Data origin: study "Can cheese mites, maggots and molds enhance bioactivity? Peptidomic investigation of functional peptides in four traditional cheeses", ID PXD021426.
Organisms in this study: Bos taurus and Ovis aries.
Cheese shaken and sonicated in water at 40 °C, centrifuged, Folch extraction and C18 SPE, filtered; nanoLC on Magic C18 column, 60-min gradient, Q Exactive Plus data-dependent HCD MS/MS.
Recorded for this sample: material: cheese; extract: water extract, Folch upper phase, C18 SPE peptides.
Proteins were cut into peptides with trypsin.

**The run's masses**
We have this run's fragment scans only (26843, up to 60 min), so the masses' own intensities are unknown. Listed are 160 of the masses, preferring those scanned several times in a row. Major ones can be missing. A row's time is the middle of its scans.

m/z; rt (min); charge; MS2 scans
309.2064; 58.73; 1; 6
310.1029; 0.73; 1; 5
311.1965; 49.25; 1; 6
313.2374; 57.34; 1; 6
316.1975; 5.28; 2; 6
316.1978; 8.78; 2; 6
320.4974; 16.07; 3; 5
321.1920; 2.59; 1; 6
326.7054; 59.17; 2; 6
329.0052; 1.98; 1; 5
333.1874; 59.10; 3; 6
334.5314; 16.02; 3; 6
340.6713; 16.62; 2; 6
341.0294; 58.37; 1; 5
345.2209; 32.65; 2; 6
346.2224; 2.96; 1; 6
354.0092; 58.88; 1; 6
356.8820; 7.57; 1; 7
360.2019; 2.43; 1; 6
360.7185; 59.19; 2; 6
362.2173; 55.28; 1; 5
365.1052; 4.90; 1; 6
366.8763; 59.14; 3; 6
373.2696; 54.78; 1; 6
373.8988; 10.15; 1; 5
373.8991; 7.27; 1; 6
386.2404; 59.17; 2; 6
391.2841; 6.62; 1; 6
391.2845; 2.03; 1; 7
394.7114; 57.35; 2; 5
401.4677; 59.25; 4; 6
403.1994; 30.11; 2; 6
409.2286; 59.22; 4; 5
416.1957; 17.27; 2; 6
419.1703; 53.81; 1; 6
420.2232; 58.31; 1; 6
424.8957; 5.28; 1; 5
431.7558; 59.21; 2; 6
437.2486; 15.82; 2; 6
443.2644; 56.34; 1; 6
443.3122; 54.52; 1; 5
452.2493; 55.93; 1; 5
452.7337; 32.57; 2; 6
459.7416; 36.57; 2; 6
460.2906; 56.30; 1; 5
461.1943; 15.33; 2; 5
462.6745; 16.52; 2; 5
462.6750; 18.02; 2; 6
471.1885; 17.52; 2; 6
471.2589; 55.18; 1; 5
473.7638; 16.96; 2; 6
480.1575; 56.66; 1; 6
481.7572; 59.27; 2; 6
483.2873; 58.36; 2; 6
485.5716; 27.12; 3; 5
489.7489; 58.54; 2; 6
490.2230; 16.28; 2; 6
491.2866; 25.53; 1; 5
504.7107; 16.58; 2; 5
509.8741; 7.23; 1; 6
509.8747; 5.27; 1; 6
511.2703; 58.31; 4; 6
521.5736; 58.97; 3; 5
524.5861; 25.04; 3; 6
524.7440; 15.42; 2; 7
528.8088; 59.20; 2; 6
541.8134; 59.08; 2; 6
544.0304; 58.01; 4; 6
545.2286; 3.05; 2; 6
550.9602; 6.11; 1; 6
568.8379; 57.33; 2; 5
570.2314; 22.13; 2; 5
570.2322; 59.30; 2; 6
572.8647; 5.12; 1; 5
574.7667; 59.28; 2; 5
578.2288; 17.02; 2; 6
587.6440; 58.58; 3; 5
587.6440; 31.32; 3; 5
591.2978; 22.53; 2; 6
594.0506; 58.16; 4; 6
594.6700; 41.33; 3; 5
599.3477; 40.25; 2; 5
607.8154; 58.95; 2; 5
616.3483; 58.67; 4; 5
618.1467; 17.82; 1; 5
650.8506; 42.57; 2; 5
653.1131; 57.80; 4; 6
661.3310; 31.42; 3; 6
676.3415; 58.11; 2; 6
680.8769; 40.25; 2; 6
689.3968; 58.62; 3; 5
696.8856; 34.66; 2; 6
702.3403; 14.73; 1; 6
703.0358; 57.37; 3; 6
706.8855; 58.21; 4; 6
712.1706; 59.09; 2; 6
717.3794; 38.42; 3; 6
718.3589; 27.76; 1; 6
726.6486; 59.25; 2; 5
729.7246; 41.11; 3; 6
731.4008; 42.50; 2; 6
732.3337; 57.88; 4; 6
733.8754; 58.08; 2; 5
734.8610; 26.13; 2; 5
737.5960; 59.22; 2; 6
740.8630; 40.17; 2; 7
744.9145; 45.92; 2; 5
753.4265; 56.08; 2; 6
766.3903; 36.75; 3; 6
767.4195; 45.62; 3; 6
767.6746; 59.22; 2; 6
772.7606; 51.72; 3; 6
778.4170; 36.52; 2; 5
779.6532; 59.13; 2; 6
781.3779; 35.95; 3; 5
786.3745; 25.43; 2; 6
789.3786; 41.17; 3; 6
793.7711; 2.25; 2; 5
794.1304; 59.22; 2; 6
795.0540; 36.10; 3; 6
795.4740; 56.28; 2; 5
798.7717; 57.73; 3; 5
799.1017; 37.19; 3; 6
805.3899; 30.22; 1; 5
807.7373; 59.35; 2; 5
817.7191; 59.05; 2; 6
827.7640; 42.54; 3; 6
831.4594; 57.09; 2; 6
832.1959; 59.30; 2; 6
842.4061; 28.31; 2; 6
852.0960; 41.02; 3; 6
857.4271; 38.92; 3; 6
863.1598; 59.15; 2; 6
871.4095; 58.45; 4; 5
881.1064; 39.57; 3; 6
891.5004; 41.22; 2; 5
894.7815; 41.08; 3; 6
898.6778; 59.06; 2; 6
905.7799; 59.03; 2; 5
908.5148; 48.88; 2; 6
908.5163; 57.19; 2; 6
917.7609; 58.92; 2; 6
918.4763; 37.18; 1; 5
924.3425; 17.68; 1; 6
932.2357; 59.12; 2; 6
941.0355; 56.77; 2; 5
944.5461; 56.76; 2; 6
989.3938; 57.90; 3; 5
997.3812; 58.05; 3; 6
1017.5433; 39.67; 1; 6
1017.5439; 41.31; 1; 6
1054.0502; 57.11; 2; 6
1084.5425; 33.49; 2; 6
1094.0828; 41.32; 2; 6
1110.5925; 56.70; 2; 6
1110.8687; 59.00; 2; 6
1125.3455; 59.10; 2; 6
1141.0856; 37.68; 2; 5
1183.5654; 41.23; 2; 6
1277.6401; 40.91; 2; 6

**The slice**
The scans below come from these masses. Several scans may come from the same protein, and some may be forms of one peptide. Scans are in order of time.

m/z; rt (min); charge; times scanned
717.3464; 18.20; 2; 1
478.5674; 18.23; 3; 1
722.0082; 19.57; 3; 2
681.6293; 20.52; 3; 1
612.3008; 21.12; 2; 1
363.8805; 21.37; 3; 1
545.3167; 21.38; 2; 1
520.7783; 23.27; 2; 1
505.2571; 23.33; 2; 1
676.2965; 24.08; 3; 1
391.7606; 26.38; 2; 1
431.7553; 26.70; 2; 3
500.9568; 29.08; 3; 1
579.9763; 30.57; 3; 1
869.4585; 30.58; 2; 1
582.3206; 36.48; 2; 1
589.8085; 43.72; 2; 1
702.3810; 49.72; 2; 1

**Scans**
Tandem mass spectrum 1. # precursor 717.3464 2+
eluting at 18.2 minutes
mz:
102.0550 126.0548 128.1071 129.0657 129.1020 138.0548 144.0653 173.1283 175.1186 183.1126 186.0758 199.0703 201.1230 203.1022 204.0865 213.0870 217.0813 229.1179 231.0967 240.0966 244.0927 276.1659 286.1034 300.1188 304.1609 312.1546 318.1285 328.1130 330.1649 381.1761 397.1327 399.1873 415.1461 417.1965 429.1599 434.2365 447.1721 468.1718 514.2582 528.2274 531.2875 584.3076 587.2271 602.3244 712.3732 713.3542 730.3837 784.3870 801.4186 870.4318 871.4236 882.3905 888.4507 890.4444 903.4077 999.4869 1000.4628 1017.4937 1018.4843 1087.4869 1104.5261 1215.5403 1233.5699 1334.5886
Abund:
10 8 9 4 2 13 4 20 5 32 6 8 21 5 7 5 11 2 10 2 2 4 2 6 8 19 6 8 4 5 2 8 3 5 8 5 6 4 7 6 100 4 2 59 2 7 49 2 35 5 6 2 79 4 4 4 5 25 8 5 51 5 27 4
Top candidate: VTESESAQAPGTTR 0.99
Protein: Perilipin-2 (PLIN2, Q9TUM6)
Assignments:
m/z 175.1186: y1
m/z 276.1659: y2
m/z 434.2365: y4
m/z 531.2875: y5
m/z 602.3244: y6
m/z 730.3837: y7
m/z 801.4186: y8
m/z 888.4507: y9
m/z 1017.4937: y10
m/z 1104.5261: y11
m/z 1233.5699: y12
m/z 201.1230: b2
m/z 330.1649: b3
m/z 417.1965: b4
m/z 903.4077: b9
m/z 1000.4628: b10
m/z 514.2582: y5-NH3
m/z 712.3732: y7-H2O
m/z 713.3542: y7-NH3
m/z 784.3870: y8-NH3
m/z 871.4236: y9-NH3
m/z 999.4869: y10-H2O
m/z 183.1126: b2-H2O
m/z 312.1546: b3-H2O
m/z 399.1873: b4-H2O
m/z 528.2274: b5-H2O
m/z 173.1283: a2
m/z 199.0703: ES-H2O internal
m/z 203.1022: TT internal
m/z 213.0870: TE-H2O internal
m/z 217.0813: ES internal
m/z 231.0967: TE internal
m/z 300.1188: TES-H2O internal
m/z 318.1285: TES internal
m/z 447.1721: TESE internal
m/z 102.0550: E immonium

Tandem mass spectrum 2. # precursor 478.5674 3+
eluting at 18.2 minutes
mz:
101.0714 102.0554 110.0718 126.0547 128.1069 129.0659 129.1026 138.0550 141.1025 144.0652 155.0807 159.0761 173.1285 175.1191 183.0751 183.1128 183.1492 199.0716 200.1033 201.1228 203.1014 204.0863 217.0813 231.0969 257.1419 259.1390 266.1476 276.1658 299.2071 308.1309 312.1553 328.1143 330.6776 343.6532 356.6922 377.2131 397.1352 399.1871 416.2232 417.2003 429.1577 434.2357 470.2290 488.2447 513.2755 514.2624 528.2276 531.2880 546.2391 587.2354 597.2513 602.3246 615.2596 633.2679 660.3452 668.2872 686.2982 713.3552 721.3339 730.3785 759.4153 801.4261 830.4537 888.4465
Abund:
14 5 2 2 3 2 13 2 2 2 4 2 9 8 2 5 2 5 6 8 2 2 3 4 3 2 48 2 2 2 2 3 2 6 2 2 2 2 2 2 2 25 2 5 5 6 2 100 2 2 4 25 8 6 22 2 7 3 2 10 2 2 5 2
Same neutral mass as scan 1, at another charge and at about the same time. Recurring here: scan 1's y1, y2, y4, y5, y6, y7, y8 and y9.
Top candidate: VTESESAQAPGTTR 0.99
Protein: Perilipin-2 (PLIN2, Q9TUM6)
Assignments:
m/z 175.1191: y1
m/z 276.1658: y2
m/z 377.2131: y3
m/z 434.2357: y4
m/z 531.2880: y5
m/z 266.1476: y5(2+)
m/z 602.3246: y6
m/z 730.3785: y7
m/z 801.4261: y8
m/z 888.4465: y9
m/z 201.1228: b2
m/z 417.2003: b4
m/z 546.2391: b5
m/z 633.2679: b6
m/z 259.1390: y2-NH3
m/z 416.2232: y4-H2O
m/z 513.2755: y5-H2O
m/z 514.2624: y5-NH3
m/z 257.1419: y5-H2O(2+)
m/z 713.3552: y7-NH3
m/z 356.6922: y7-H2O(2+)
m/z 183.1128: b2-H2O
m/z 312.1553: b3-H2O
m/z 399.1871: b4-H2O
m/z 528.2276: b5-H2O
m/z 615.2596: b6-H2O
m/z 686.2982: b7-H2O
m/z 173.1285: a2
m/z 155.0807: PG internal
m/z 159.0761: SA internal
m/z 199.0716: ES-H2O internal
m/z 200.1033: AQ internal
m/z 203.1014: TT internal
m/z 217.0813: ES internal
m/z 231.0969: TE internal
m/z 101.0714: Q immonium
m/z 102.0554: E immonium

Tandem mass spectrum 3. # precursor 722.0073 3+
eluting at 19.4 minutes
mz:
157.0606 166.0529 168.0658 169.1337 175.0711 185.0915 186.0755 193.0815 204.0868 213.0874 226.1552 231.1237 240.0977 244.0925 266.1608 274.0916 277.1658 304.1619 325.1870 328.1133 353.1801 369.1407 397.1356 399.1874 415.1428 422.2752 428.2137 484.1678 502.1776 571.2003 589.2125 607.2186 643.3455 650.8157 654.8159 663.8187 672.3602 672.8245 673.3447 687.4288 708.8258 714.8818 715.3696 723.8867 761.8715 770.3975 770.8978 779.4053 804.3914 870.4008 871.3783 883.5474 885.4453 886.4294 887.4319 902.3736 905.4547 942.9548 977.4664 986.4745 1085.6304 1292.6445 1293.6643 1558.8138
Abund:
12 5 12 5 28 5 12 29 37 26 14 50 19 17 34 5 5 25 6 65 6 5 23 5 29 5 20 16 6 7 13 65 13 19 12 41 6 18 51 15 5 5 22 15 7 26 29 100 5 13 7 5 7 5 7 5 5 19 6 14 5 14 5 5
Top candidate: KHPKPVPVSN[+0.9840]AEGSQPDDSSS 0.70; alternatively KHPKPVPVSNAEGSQ[+0.9840]PDDSSS 0.20
Protein: Perilipin-2 (PLIN2, Q9TUM6)
Assignments, taking the likeliest candidate:
m/z 193.0815: y2
m/z 607.2186: y6
m/z 266.1608: b2
m/z 687.4288: b6
m/z 883.5474: b8
m/z 643.3455: b12(2+)
m/z 715.3696: b14(2+)
m/z 779.4053: b15(2+)
m/z 885.4453: b17(2+)
m/z 942.9548: b18(2+)
m/z 986.4745: b19(2+)
m/z 175.0711: y2-H2O
m/z 589.2125: y6-H2O
m/z 770.3975: b15-H2O(2+)
m/z 770.8978: b15-NH3(2+)
m/z 977.4664: b19-H2O(2+)
m/z 328.1133: PDD internal
m/z 399.1874: PVSN[+0.9840] internal
m/z 415.1428: PDDS internal
m/z 422.2752: PKPV internal
m/z 502.1776: PDDSS internal

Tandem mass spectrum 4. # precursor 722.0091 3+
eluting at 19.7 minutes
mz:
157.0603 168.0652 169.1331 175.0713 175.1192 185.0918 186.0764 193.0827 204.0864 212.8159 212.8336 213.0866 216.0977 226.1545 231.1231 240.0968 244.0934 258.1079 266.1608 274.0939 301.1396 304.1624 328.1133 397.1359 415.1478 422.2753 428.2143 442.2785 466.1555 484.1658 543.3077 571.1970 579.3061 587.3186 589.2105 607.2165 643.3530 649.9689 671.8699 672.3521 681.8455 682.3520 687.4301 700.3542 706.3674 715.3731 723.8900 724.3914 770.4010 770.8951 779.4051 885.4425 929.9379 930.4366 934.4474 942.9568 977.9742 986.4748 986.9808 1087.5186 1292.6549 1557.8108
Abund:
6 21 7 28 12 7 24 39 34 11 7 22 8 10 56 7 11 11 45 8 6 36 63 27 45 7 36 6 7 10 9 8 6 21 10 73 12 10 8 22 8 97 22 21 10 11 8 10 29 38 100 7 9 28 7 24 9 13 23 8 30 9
Top candidate: KHPKPVPVSN[+0.9840]AEGSQPDDSSS 0.90
Protein: Perilipin-2 (PLIN2, Q9TUM6)
Assignments:
m/z 193.0827: y2
m/z 607.2165: y6
m/z 266.1608: b2
m/z 687.4301: b6
m/z 442.2785: b8(2+)
m/z 543.3077: b10(2+)
m/z 643.3530: b12(2+)
m/z 715.3731: b14(2+)
m/z 1557.8108: b15
m/z 779.4051: b15(2+)
m/z 885.4425: b17(2+)
m/z 942.9568: b18(2+)
m/z 986.4748: b19(2+)
m/z 175.0713: y2-H2O
m/z 589.2105: y6-H2O
m/z 706.3674: b14-H2O(2+)
m/z 770.4010: b15-H2O(2+)
m/z 770.8951: b15-NH3(2+)
m/z 934.4474: b18-NH3(2+)
m/z 240.0968: AEG-H2O internal
m/z 258.1079: AEG internal
m/z 328.1133: PDD internal
m/z 415.1478: PDDS internal
m/z 422.2753: PKPV internal
m/z 986.9808: b19(2+) iso1

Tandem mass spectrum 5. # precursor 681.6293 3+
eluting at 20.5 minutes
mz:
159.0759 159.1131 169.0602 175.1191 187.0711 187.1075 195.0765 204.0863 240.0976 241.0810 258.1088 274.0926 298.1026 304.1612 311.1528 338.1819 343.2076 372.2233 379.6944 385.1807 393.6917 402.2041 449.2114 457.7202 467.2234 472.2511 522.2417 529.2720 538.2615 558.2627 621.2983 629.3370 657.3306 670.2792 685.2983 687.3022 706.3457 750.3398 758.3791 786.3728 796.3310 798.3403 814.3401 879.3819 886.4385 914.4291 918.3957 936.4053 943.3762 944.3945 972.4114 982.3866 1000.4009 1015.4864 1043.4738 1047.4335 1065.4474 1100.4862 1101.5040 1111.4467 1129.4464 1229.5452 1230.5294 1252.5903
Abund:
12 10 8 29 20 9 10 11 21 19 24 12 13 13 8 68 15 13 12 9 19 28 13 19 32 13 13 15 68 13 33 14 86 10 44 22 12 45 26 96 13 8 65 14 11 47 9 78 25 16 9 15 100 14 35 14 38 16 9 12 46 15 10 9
Top candidate: VSREGQEQEGEEM[+15.9949]AEYR 0.99
Protein: Butyrophilin subfamily 1 member A1 (BTN1A1, P18892)
Assignments:
m/z 175.1191: y1
m/z 338.1819: y2
m/z 467.2234: y3
m/z 538.2615: y4
m/z 685.2983: y5
m/z 814.3401: y6
m/z 943.3762: y7
m/z 1000.4009: y8
m/z 1129.4464: y9
m/z 972.4114: y16(2+)
m/z 187.1075: b2
m/z 343.2076: b3
m/z 472.2511: b4
m/z 529.2720: b5
m/z 657.3306: b6
m/z 786.3728: b7
m/z 393.6917: b7(2+)
m/z 914.4291: b8
m/z 457.7202: b8(2+)
m/z 1043.4738: b9
m/z 522.2417: b9(2+)
m/z 1100.4862: b10
m/z 1229.5452: b11
m/z 449.2114: y3-H2O
m/z 621.2983: y5-CH4SO
m/z 750.3398: y6-CH4SO
m/z 796.3310: y6-H2O
m/z 879.3819: y7-CH4SO
m/z 936.4053: y8-CH4SO
m/z 982.3866: y8-H2O
m/z 1065.4474: y9-CH4SO
m/z 1111.4467: y9-H2O
m/z 385.1807: b7-NH3(2+)
m/z 159.1131: a2
m/z 629.3370: a6
m/z 758.3791: a7
m/z 886.4385: a8
m/z 159.0759: EG-CO internal
m/z 169.0602: EG-H2O internal
m/z 187.0711: EG internal
m/z 240.0976: QE-H2O internal
m/z 258.1088: QE internal

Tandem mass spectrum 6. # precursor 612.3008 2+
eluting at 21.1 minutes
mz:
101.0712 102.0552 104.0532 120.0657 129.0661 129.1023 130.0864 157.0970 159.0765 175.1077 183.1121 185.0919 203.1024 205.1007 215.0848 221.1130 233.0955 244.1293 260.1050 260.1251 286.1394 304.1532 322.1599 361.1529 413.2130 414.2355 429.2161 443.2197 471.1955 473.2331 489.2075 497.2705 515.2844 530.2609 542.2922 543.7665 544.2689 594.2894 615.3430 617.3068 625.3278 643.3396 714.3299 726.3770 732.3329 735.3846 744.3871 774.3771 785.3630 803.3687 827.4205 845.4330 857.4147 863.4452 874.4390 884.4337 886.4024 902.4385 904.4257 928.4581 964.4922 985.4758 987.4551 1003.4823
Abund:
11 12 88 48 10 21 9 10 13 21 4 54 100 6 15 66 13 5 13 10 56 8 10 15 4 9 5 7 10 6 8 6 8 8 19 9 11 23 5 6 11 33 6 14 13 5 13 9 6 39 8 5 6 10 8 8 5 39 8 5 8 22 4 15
Top candidate: GAMTGAKDAVTTT 0.99
Protein: Perilipin-2 (PLIN2, Q9TUM6)
Assignments:
m/z 120.0657: y1
m/z 221.1130: y2
m/z 322.1599: y3
m/z 735.3846: y7
m/z 863.4452: y9
m/z 964.4922: y10
m/z 129.0661: b2
m/z 260.1050: b3
m/z 361.1529: b4
m/z 489.2075: b6
m/z 617.3068: b7
m/z 732.3329: b8
m/z 803.3687: b9
m/z 902.4385: b10
m/z 1003.4823: b11
m/z 102.0552: y1-H2O
m/z 203.1024: y2-H2O
m/z 304.1532: y3-H2O
m/z 845.4330: y9-H2O
m/z 785.3630: b9-H2O
m/z 884.4337: b10-H2O
m/z 985.4758: b11-H2O
m/z 543.7665: b12-H2O(2+)
m/z 101.0712: a2
m/z 874.4390: a10
m/z 159.0765: TG internal
m/z 205.1007: MT-CO internal
m/z 215.0848: MT-H2O internal
m/z 233.0955: MT internal
m/z 244.1293: KD internal
m/z 286.1394: DAV internal
m/z 414.2355: KDAV internal
m/z 104.0532: M immonium
m/z 544.2689: b12-H2O(2+) iso1

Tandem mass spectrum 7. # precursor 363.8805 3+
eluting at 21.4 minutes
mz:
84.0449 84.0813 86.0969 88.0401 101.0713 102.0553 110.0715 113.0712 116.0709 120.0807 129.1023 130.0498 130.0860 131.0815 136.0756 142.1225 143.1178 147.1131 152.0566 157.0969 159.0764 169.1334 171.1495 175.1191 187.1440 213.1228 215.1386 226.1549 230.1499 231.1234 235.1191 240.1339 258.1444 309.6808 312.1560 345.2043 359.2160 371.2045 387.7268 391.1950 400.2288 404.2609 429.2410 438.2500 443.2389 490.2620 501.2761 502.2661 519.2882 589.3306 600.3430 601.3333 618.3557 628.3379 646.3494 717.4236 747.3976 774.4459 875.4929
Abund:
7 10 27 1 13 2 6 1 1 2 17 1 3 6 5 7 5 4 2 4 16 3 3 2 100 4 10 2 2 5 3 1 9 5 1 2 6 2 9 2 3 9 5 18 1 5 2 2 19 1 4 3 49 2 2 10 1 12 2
Top candidate: TITGVVDRTK 0.99
Protein: Perilipin-2 (PLIN2, Q9TUM6)
Assignments:
m/z 147.1131: y1
m/z 404.2609: y3
m/z 519.2882: y4
m/z 618.3557: y5
m/z 309.6808: y5(2+)
m/z 717.4236: y6
m/z 359.2160: y6(2+)
m/z 774.4459: y7
m/z 387.7268: y7(2+)
m/z 875.4929: y8
m/z 438.2500: y8(2+)
m/z 215.1386: b2
m/z 129.1023: y1-H2O
m/z 130.0860: y1-NH3
m/z 230.1499: y2-H2O
m/z 116.0709: y2-NH3(2+)
m/z 501.2761: y4-H2O
m/z 502.2661: y4-NH3
m/z 600.3430: y5-H2O
m/z 601.3333: y5-NH3
m/z 429.2410: y8-H2O(2+)
m/z 187.1440: a2
m/z 131.0815: TG-CO internal
m/z 157.0969: GV internal
m/z 159.0764: TG internal
m/z 240.1339: TGV-H2O internal
m/z 258.1444: TGV internal
m/z 371.2045: VDR internal
m/z 84.0813: K-NH3 immonium
m/z 86.0969: L/I immonium
m/z 88.0401: D immonium

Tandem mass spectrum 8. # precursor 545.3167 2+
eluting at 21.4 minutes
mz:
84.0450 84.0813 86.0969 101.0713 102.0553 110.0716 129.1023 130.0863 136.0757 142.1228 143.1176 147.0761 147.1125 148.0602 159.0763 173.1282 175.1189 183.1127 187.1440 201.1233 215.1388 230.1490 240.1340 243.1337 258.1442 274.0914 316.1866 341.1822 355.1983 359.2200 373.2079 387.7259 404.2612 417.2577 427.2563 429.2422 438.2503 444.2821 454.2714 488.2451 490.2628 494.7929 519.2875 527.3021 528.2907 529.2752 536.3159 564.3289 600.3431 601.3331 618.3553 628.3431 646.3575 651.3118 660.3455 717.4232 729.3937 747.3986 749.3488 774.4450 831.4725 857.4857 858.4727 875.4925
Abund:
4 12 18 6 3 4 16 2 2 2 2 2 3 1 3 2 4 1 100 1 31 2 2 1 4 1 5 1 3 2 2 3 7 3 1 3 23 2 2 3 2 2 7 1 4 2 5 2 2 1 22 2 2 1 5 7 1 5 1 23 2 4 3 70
Same neutral mass as scan 7, in a different charge state and at about the same time. The peaks in common include that scan's y4, y5, y6, y6(2+), y7, y7(2+), y8 and y8(2+).
Top candidate: TITGVVDRTK 0.99
Protein: Perilipin-2 (PLIN2, Q9TUM6)
Assignments:
m/z 147.1125: y1
m/z 404.2612: y3
m/z 519.2875: y4
m/z 618.3553: y5
m/z 717.4232: y6
m/z 359.2200: y6(2+)
m/z 774.4450: y7
m/z 387.7259: y7(2+)
m/z 875.4925: y8
m/z 438.2503: y8(2+)
m/z 494.7929: y9(2+)
m/z 215.1388: b2
m/z 316.1866: b3
m/z 373.2079: b4
m/z 129.1023: y1-H2O
m/z 130.0863: y1-NH3
m/z 230.1490: y2-H2O
m/z 600.3431: y5-H2O
m/z 601.3331: y5-NH3
m/z 857.4857: y8-H2O
m/z 858.4727: y8-NH3
m/z 429.2422: y8-H2O(2+)
m/z 355.1983: b4-H2O
m/z 187.1440: a2
m/z 536.3159: p-H2O(2+)
m/z 159.0763: TG internal
m/z 240.1340: TGV-H2O internal
m/z 258.1442: TGV internal
m/z 84.0813: K-NH3 immonium
m/z 86.0969: L/I immonium

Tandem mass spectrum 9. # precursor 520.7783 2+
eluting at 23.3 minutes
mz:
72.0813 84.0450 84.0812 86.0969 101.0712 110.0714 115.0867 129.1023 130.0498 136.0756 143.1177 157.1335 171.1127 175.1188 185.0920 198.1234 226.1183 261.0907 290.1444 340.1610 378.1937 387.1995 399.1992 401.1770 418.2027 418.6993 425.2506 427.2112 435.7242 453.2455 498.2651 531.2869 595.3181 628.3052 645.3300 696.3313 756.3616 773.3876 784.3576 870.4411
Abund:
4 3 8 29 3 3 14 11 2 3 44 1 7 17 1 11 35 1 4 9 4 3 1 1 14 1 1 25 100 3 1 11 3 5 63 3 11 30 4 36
Top candidate: GLPQNIQDR 0.99
Protein: Perilipin-2 (PLIN2, Q9TUM6)
Assignments:
m/z 175.1188: y1
m/z 290.1444: y2
m/z 418.2027: y3
m/z 531.2869: y4
m/z 645.3300: y5
m/z 773.3876: y6
m/z 387.1995: y6(2+)
m/z 870.4411: y7
m/z 435.7242: y7(2+)
m/z 171.1127: b2
m/z 401.1770: y3-NH3
m/z 628.3052: y5-NH3
m/z 756.3616: y6-NH3
m/z 378.1937: y6-H2O(2+)
m/z 427.2112: y7-NH3(2+)
m/z 143.1177: a2
m/z 198.1234: PQ-CO internal
m/z 226.1183: PQ internal
m/z 340.1610: PQN internal
m/z 453.2455: LPQN internal
m/z 696.3313: PQNIQD internal
m/z 84.0450: Q-NH3 immonium
m/z 86.0969: L/I immonium
m/z 101.0712: Q immonium

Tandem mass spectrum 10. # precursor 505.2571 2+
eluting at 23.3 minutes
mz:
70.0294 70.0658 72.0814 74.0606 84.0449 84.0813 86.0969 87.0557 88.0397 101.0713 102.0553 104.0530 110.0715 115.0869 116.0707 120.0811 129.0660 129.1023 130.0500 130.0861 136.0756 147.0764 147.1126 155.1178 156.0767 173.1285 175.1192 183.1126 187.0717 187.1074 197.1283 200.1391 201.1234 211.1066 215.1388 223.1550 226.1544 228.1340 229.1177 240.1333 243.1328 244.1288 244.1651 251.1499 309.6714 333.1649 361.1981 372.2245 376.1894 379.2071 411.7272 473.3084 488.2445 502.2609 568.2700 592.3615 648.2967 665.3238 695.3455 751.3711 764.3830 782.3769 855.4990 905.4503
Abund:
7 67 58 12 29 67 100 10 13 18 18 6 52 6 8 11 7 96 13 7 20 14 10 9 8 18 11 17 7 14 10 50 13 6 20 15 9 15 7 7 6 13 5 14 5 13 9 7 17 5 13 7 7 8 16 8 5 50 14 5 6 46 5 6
Top candidate: NLSSNTAFR 0.45
Protein: Xanthine dehydrogenase/oxidase (XDH, P80457), if the peptide is right
Assignments:
m/z 175.1192: y1
m/z 695.3455: y6
m/z 782.3769: y7
m/z 228.1340: b2
m/z 764.3830: y7-H2O
m/z 211.1066: b2-NH3
m/z 87.0557: a1
m/z 200.1391: a2
m/z 74.0606: T immonium
m/z 86.0969: L/I immonium
m/z 120.0811: F immonium

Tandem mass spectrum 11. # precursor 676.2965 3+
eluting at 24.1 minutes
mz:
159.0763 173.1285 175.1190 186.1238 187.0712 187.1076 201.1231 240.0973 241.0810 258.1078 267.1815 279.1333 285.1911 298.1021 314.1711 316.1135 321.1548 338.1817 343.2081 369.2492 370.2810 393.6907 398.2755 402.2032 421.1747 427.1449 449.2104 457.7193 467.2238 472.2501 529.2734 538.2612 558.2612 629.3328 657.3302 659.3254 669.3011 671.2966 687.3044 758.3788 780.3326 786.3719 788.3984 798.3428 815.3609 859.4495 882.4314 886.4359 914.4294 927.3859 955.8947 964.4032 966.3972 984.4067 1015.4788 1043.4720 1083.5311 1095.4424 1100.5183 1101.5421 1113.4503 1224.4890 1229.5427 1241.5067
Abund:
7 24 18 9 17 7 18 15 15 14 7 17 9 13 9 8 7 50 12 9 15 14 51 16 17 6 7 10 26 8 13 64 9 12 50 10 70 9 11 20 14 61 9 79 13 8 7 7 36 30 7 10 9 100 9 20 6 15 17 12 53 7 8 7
Against scan 5, this peptide measures about 16.00 Da lighter. Recurring here: that scan's b8, b8(2+), b9, b11, y1, y2, y3 and y4. Moved by the same mass: scan 5's y5 to 669.3011, y6 to 798.3428, y7 to 927.3859, y8 to 984.4067, y9 to 1113.4503.
Top candidate: VSREGQEQEGEEMAEYR 0.99
Protein: Butyrophilin subfamily 1 member A1 (BTN1A1, P18892)
Assignments:
m/z 175.1190: y1
m/z 338.1817: y2
m/z 467.2238: y3
m/z 538.2612: y4
m/z 669.3011: y5
m/z 798.3428: y6
m/z 927.3859: y7
m/z 984.4067: y8
m/z 1113.4503: y9
m/z 1241.5067: y10
m/z 964.4032: y16(2+)
m/z 187.1076: b2
m/z 343.2081: b3
m/z 472.2501: b4
m/z 529.2734: b5
m/z 657.3302: b6
m/z 786.3719: b7
m/z 393.6907: b7(2+)
m/z 914.4294: b8
m/z 457.7193: b8(2+)
m/z 1043.4720: b9
m/z 1229.5427: b11
m/z 321.1548: y2-NH3
m/z 449.2104: y3-H2O
m/z 780.3326: y6-H2O
m/z 966.3972: y8-H2O
m/z 1095.4424: y9-H2O
m/z 1224.4890: y10-NH3
m/z 955.8947: y16-NH3(2+)
m/z 629.3328: a6
m/z 758.3788: a7
m/z 886.4359: a8
m/z 1015.4788: a9
m/z 159.0763: EG-CO internal
m/z 187.0712: EG internal
m/z 240.0973: QE-H2O internal
m/z 258.1078: QE internal
m/z 298.1021: EGE-H2O internal
m/z 316.1135: EGE internal

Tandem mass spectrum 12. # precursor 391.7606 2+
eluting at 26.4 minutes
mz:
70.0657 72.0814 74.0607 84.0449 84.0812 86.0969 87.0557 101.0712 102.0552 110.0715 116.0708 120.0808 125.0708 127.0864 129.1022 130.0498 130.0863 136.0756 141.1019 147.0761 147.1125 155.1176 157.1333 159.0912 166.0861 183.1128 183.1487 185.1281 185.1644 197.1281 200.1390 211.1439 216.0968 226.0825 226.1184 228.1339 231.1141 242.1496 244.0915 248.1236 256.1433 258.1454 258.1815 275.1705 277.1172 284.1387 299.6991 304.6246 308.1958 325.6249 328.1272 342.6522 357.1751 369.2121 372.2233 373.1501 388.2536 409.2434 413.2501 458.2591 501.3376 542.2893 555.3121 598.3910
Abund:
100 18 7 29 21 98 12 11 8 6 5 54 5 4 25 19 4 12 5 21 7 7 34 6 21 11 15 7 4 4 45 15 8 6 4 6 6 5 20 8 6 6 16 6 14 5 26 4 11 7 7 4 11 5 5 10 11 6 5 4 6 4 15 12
Top candidate: ALPIIQK 0.75
Protein: Perilipin-2 (PLIN2, Q9TUM6), if the peptide is right
Assignments:
m/z 147.1125: y1
m/z 275.1705: y2
m/z 388.2536: y3
m/z 501.3376: y4
m/z 598.3910: y5
m/z 299.6991: y5(2+)
m/z 185.1281: b2
m/z 129.1022: y1-H2O
m/z 130.0863: y1-NH3
m/z 258.1454: y2-NH3
m/z 157.1333: a2
m/z 70.0657: P immonium
m/z 84.0449: Q-NH3 immonium
m/z 84.0812: K-NH3 immonium
m/z 86.0969: L/I immonium
m/z 101.0712: Q immonium

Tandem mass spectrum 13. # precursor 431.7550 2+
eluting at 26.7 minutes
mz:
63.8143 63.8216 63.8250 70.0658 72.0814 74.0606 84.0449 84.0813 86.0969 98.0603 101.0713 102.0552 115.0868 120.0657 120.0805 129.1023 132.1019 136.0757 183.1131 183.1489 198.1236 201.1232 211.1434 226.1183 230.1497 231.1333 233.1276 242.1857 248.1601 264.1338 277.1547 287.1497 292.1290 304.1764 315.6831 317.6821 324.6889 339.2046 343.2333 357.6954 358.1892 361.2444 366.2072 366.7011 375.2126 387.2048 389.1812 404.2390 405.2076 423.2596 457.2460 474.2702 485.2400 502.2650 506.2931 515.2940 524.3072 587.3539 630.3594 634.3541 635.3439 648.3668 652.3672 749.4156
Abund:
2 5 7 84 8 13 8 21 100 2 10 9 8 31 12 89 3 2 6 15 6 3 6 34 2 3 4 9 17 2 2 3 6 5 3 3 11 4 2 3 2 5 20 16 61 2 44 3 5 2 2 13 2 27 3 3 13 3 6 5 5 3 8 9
Top candidate: QYLPLTK 0.45
Protein: Perilipin-2 (PLIN2, Q9TUM6), if the peptide is right
Assignments:
m/z 248.1601: y2
m/z 361.2444: y3
m/z 292.1290: b2
m/z 502.2650: b4
m/z 129.1023: y1-H2O
m/z 230.1497: y2-H2O
m/z 231.1333: y2-NH3
m/z 343.2333: y3-H2O
m/z 387.2048: b3-H2O
m/z 485.2400: b4-NH3
m/z 101.0713: a1
m/z 264.1338: a2
m/z 474.2702: a4
m/z 70.0658: P immonium
m/z 74.0606: T immonium
m/z 84.0449: Q-NH3 immonium
m/z 84.0813: K-NH3 immonium
m/z 86.0969: L/I immonium
m/z 136.0757: Y immonium

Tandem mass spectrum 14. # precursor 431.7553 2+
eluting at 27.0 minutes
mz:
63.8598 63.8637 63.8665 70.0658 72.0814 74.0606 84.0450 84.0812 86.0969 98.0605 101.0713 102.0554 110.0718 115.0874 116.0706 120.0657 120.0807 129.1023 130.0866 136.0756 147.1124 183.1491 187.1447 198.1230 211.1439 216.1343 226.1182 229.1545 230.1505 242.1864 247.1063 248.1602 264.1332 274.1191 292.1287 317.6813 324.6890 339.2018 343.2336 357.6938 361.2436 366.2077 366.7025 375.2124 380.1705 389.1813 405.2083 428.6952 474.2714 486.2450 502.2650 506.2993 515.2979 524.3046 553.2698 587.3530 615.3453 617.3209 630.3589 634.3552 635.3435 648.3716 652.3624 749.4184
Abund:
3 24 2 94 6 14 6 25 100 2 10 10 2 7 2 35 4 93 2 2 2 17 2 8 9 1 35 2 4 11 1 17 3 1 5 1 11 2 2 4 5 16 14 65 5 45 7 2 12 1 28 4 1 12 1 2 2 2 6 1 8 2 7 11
Top candidate: QYLPLTK 0.30
Protein: Perilipin-2 (PLIN2, Q9TUM6), if the peptide is right
Assignments:
m/z 147.1124: y1
m/z 248.1602: y2
m/z 361.2436: y3
m/z 292.1287: b2
m/z 405.2083: b3
m/z 502.2650: b4
m/z 615.3453: b5
m/z 129.1023: y1-H2O
m/z 130.0866: y1-NH3
m/z 230.1505: y2-H2O
m/z 343.2336: y3-H2O
m/z 274.1191: b2-H2O
m/z 101.0713: a1
m/z 264.1332: a2
m/z 474.2714: a4
m/z 587.3530: a5
m/z 70.0658: P immonium
m/z 74.0606: T immonium
m/z 84.0450: Q-NH3 immonium
m/z 84.0812: K-NH3 immonium
m/z 86.0969: L/I immonium
m/z 136.0756: Y immonium

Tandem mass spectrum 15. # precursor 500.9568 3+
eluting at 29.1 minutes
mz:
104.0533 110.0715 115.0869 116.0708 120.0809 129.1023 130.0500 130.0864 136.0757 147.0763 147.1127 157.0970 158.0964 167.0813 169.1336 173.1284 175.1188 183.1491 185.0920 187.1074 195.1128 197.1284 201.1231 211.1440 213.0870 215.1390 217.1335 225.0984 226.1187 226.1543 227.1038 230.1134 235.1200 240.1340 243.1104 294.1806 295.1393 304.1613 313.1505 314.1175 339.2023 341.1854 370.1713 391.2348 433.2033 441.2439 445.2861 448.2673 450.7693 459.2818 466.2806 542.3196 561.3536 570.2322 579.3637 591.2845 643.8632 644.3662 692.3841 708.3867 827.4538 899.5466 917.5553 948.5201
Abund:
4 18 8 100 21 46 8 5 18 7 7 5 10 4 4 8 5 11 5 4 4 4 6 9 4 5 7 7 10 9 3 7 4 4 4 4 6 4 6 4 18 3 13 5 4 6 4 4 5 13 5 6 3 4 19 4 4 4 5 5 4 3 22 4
Top candidate: HSKLIPLQPSQGVP 0.90
Protein: Butyrophilin subfamily 1 member A1 (BTN1A1, P18892)
Assignments:
m/z 116.0708: y1
m/z 215.1390: y2
m/z 225.0984: b2
m/z 466.2806: b4
m/z 579.3637: b5
m/z 917.5553: b8
m/z 459.2818: b8(2+)
m/z 643.8632: b12(2+)
m/z 197.1284: y2-H2O
m/z 448.2673: b4-H2O
m/z 561.3536: b5-H2O
m/z 899.5466: b8-H2O
m/z 450.7693: b8-NH3(2+)
m/z 542.3196: b10-H2O(2+)
m/z 295.1393: QPS-H2O internal
m/z 313.1505: QPS internal
m/z 339.2023: PLQ internal
m/z 370.1713: PSQG internal
m/z 110.0715: H immonium
m/z 644.3662: b12(2+) iso1

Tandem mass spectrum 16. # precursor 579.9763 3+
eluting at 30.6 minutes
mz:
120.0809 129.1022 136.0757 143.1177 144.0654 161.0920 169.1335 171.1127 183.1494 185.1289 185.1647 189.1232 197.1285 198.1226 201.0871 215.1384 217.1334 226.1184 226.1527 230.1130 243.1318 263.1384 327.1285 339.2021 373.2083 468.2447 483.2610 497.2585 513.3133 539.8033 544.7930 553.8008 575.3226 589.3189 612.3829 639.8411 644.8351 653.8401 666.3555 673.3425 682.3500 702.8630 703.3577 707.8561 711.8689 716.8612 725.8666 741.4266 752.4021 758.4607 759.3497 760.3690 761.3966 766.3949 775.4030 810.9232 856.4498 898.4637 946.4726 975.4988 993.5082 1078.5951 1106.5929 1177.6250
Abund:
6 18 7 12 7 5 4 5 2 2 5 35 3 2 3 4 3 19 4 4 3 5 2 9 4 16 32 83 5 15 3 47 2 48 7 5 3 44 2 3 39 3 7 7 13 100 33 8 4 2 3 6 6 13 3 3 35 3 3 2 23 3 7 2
Top candidate: GRVSLVEDHIAEGSVAV 0.99
Protein: Butyrophilin subfamily 1 member A1 (BTN1A1, P18892)
Assignments:
m/z 189.1232: y2
m/z 513.3133: b5
m/z 612.3829: b6
m/z 741.4266: b7
m/z 856.4498: b8
m/z 993.5082: b9
m/z 497.2585: b9(2+)
m/z 1106.5929: b10
m/z 553.8008: b10(2+)
m/z 1177.6250: b11
m/z 589.3189: b11(2+)
m/z 653.8401: b12(2+)
m/z 682.3500: b13(2+)
m/z 725.8666: b14(2+)
m/z 775.4030: b15(2+)
m/z 810.9232: b16(2+)
m/z 171.1127: y2-H2O
m/z 975.4988: b9-H2O
m/z 544.7930: b10-H2O(2+)
m/z 644.8351: b12-H2O(2+)
m/z 673.3425: b13-H2O(2+)
m/z 716.8612: b14-H2O(2+)
m/z 766.3949: b15-H2O(2+)
m/z 1078.5951: a10
m/z 185.1289: IA internal
m/z 201.0871: AE internal

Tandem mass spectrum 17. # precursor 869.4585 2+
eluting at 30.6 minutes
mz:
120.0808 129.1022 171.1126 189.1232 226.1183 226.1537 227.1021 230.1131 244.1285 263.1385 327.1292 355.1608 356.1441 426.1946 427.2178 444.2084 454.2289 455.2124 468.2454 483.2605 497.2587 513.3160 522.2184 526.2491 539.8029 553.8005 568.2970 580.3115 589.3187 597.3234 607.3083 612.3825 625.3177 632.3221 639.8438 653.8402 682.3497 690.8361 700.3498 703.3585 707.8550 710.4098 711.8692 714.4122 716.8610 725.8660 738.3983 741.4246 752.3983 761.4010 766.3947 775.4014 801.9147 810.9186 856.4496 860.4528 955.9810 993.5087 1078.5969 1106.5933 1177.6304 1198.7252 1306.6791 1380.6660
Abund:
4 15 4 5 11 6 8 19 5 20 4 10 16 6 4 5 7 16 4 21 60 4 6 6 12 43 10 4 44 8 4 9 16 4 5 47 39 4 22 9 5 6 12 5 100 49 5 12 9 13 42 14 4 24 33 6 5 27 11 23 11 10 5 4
Same neutral mass as scan 16, in a different charge state and at about the same time. Recurring here: scan 16's b11, b11(2+), b12(2+), b13(2+), b14(2+), b15(2+), b16(2+) and y2.
Top candidate: GRVSLVEDHIAEGSVAV 0.99
Protein: Butyrophilin subfamily 1 member A1 (BTN1A1, P18892)
Assignments:
m/z 189.1232: y2
m/z 632.3221: y7
m/z 513.3160: b5
m/z 612.3825: b6
m/z 741.4246: b7
m/z 856.4496: b8
m/z 993.5087: b9
m/z 497.2587: b9(2+)
m/z 1106.5933: b10
m/z 553.8005: b10(2+)
m/z 1177.6304: b11
m/z 589.3187: b11(2+)
m/z 1306.6791: b12
m/z 653.8402: b12(2+)
m/z 682.3497: b13(2+)
m/z 725.8660: b14(2+)
m/z 775.4014: b15(2+)
m/z 810.9186: b16(2+)
m/z 171.1126: y2-H2O
m/z 580.3115: b11-H2O(2+)
m/z 716.8610: b14-H2O(2+)
m/z 766.3947: b15-H2O(2+)
m/z 801.9147: b16-H2O(2+)
m/z 1078.5969: a10
m/z 860.4528: p-H2O(2+)
m/z 226.1183: GSV-H2O internal
m/z 244.1285: GSV internal

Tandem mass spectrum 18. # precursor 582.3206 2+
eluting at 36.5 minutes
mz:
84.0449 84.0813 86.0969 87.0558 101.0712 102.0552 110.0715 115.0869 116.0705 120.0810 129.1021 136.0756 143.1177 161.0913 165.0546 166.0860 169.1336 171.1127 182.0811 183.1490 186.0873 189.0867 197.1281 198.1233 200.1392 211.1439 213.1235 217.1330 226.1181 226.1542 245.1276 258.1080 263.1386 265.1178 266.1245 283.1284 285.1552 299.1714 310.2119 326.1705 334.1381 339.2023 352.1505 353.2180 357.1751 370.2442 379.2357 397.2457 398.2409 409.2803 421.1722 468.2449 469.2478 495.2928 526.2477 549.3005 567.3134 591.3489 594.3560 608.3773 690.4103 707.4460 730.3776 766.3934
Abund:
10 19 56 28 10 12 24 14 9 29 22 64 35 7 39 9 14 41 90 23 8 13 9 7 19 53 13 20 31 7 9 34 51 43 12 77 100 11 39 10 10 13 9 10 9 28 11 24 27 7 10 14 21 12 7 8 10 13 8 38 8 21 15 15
Top candidate: VANLPLVSSTY 0.99
Protein: Perilipin-2 (PLIN2, Q9TUM6)
Assignments:
m/z 182.0811: y1
m/z 283.1284: y2
m/z 766.3934: y7
m/z 171.1127: b2
m/z 285.1552: b3
m/z 398.2409: b4
m/z 495.2928: b5
m/z 608.3773: b6
m/z 707.4460: b7
m/z 265.1178: y2-H2O
m/z 352.1505: y3-H2O
m/z 591.3489: b6-NH3
m/z 143.1177: a2
m/z 370.2442: a4
m/z 161.0913: ST-CO internal
m/z 183.1490: LP-CO internal
m/z 186.0873: AN internal
m/z 189.0867: ST internal
m/z 211.1439: LP internal
m/z 299.1714: ANL internal
m/z 310.2119: PLV internal
m/z 397.2457: PLVS internal
m/z 86.0969: L/I immonium
m/z 87.0558: N immonium
m/z 136.0756: Y immonium

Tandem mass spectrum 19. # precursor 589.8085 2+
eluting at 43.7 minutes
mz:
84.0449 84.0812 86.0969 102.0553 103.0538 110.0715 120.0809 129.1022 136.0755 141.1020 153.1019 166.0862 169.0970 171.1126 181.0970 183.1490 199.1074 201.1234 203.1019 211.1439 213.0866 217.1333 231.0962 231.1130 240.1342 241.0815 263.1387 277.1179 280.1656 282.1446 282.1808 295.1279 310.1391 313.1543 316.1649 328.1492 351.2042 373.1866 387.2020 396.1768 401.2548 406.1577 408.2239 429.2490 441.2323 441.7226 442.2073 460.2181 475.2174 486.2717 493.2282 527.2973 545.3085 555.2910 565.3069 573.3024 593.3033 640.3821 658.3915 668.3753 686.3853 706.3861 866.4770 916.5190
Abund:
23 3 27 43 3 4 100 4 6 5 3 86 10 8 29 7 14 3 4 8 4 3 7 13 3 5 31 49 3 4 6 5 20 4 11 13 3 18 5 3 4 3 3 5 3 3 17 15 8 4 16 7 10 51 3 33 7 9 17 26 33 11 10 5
Top candidate: IPAFGSIPTEF 0.99
Protein: Xanthine dehydrogenase/oxidase (XDH, P80457)
Assignments:
m/z 166.0862: y1
m/z 295.1279: y2
m/z 396.1768: y3
m/z 493.2282: y4
m/z 211.1439: b2
m/z 282.1808: b3
m/z 429.2490: b4
m/z 486.2717: b5
m/z 573.3024: b6
m/z 686.3853: b7
m/z 277.1179: y2-H2O
m/z 475.2174: y4-H2O
m/z 555.2910: b6-H2O
m/z 668.3753: b7-H2O
m/z 866.4770: b9-H2O
m/z 183.1490: a2
m/z 401.2548: a4
m/z 545.3085: a6
m/z 658.3915: a7
m/z 141.1020: PA-CO internal
m/z 169.0970: PA internal
m/z 171.1126: PT-CO internal
m/z 181.0970: PT-H2O internal
m/z 199.1074: PT internal
m/z 201.1234: SI internal
m/z 203.1019: TE-CO internal
m/z 213.0866: TE-H2O internal
m/z 231.0962: TE internal
m/z 310.1391: PTE-H2O internal
m/z 316.1649: PAF internal
m/z 328.1492: PTE internal
m/z 373.1866: PAFG internal
m/z 441.2323: IPTE internal
m/z 460.2181: PAFGS internal
m/z 84.0449: E-H2O immonium
m/z 86.0969: L/I immonium
m/z 102.0553: E immonium
m/z 120.0809: F immonium

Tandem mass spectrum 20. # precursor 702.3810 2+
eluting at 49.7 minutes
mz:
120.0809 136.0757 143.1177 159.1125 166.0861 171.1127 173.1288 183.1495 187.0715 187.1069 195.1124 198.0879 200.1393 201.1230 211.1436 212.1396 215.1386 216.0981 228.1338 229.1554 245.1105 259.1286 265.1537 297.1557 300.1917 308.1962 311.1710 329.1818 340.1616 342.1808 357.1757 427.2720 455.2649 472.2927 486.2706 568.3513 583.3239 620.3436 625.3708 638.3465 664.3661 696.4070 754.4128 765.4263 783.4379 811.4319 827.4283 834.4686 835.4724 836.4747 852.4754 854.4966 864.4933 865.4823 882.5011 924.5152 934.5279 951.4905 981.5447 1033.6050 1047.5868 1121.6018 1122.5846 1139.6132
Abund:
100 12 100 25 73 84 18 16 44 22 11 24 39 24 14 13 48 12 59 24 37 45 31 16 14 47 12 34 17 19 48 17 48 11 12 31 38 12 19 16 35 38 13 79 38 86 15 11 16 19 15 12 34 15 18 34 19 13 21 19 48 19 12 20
Top candidate: AVGEPPLFLGASVF 0.99
Protein: Xanthine dehydrogenase/oxidase (XDH, P80457)
Assignments:
m/z 166.0861: y1
m/z 265.1537: y2
m/z 1047.5868: y10
m/z 171.1127: b2
m/z 228.1338: b3
m/z 357.1757: b4
m/z 664.3661: b7
m/z 811.4319: b8
m/z 924.5152: b9
m/z 981.5447: b10
m/z 1139.6132: b12
m/z 835.4724: y8-H2O
m/z 1121.6018: b12-H2O
m/z 143.1177: a2
m/z 200.1393: a3
m/z 329.1818: a4
m/z 783.4379: a8
m/z 159.1125: SV-CO internal
m/z 183.1495: PL-CO internal
m/z 187.0715: GE internal
m/z 187.1069: SV internal
m/z 195.1124: PP internal
m/z 198.0879: GAS-H2O internal
m/z 211.1436: PL internal
m/z 216.0981: GAS internal
m/z 308.1962: PPL internal
m/z 455.2649: PPLF internal
m/z 568.3513: PPLFL internal
m/z 625.3708: PPLFLG internal
m/z 120.0809: F immonium

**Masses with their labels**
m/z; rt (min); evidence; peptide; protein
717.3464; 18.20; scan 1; VTESESAQAPGTTR; PLIN2
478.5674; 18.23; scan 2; VTESESAQAPGTTR; PLIN2
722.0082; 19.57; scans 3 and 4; KHPKPVPVSN[+0.9840]AEGSQPDDSSS; PLIN2
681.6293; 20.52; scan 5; VSREGQEQEGEEM[+15.9949]AEYR; BTN1A1
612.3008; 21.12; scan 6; GAMTGAKDAVTTT; PLIN2
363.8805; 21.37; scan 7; TITGVVDRTK; PLIN2
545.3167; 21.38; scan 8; TITGVVDRTK; PLIN2
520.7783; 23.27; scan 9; GLPQNIQDR; PLIN2
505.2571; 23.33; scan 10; NLSSNTAFR (only a guess); XDH, if the peptide is right
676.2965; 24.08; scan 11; VSREGQEQEGEEMAEYR; BTN1A1
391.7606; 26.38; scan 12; ALPIIQK (uncertain); PLIN2, if the peptide is right
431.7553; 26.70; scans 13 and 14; QYLPLTK (only a guess); PLIN2, if the peptide is right
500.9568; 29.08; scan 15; HSKLIPLQPSQGVP; BTN1A1
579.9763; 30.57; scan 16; GRVSLVEDHIAEGSVAV; BTN1A1
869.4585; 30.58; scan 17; GRVSLVEDHIAEGSVAV; BTN1A1
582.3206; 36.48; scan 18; VANLPLVSSTY; PLIN2
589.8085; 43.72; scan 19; IPAFGSIPTEF; XDH
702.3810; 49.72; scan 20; AVGEPPLFLGASVF; XDH

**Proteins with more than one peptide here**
- Scans 1, 2, 3, 4, 6, 7, 8, 9 and 18: 6 peptides of Perilipin-2 (PLIN2, Q9TUM6). These scans cover residues 16-26, 110-122, 133-142, 334-342, 409-422 and 430-450 of its 450 residues. Scans 12, 13 and 14 may belong here too.
- Scans 5, 11, 15, 16 and 17: 3 peptides of Butyrophilin subfamily 1 member A1 (BTN1A1, P18892). These scans cover residues 76-109 and 513-526 of its 526 residues.
- Scans 19 and 20: 2 peptides of Xanthine dehydrogenase/oxidase (XDH, P80457). These scans cover residues 1229-1239 and 1258-1271 of its 1332 residues. Scan 10 may belong here too.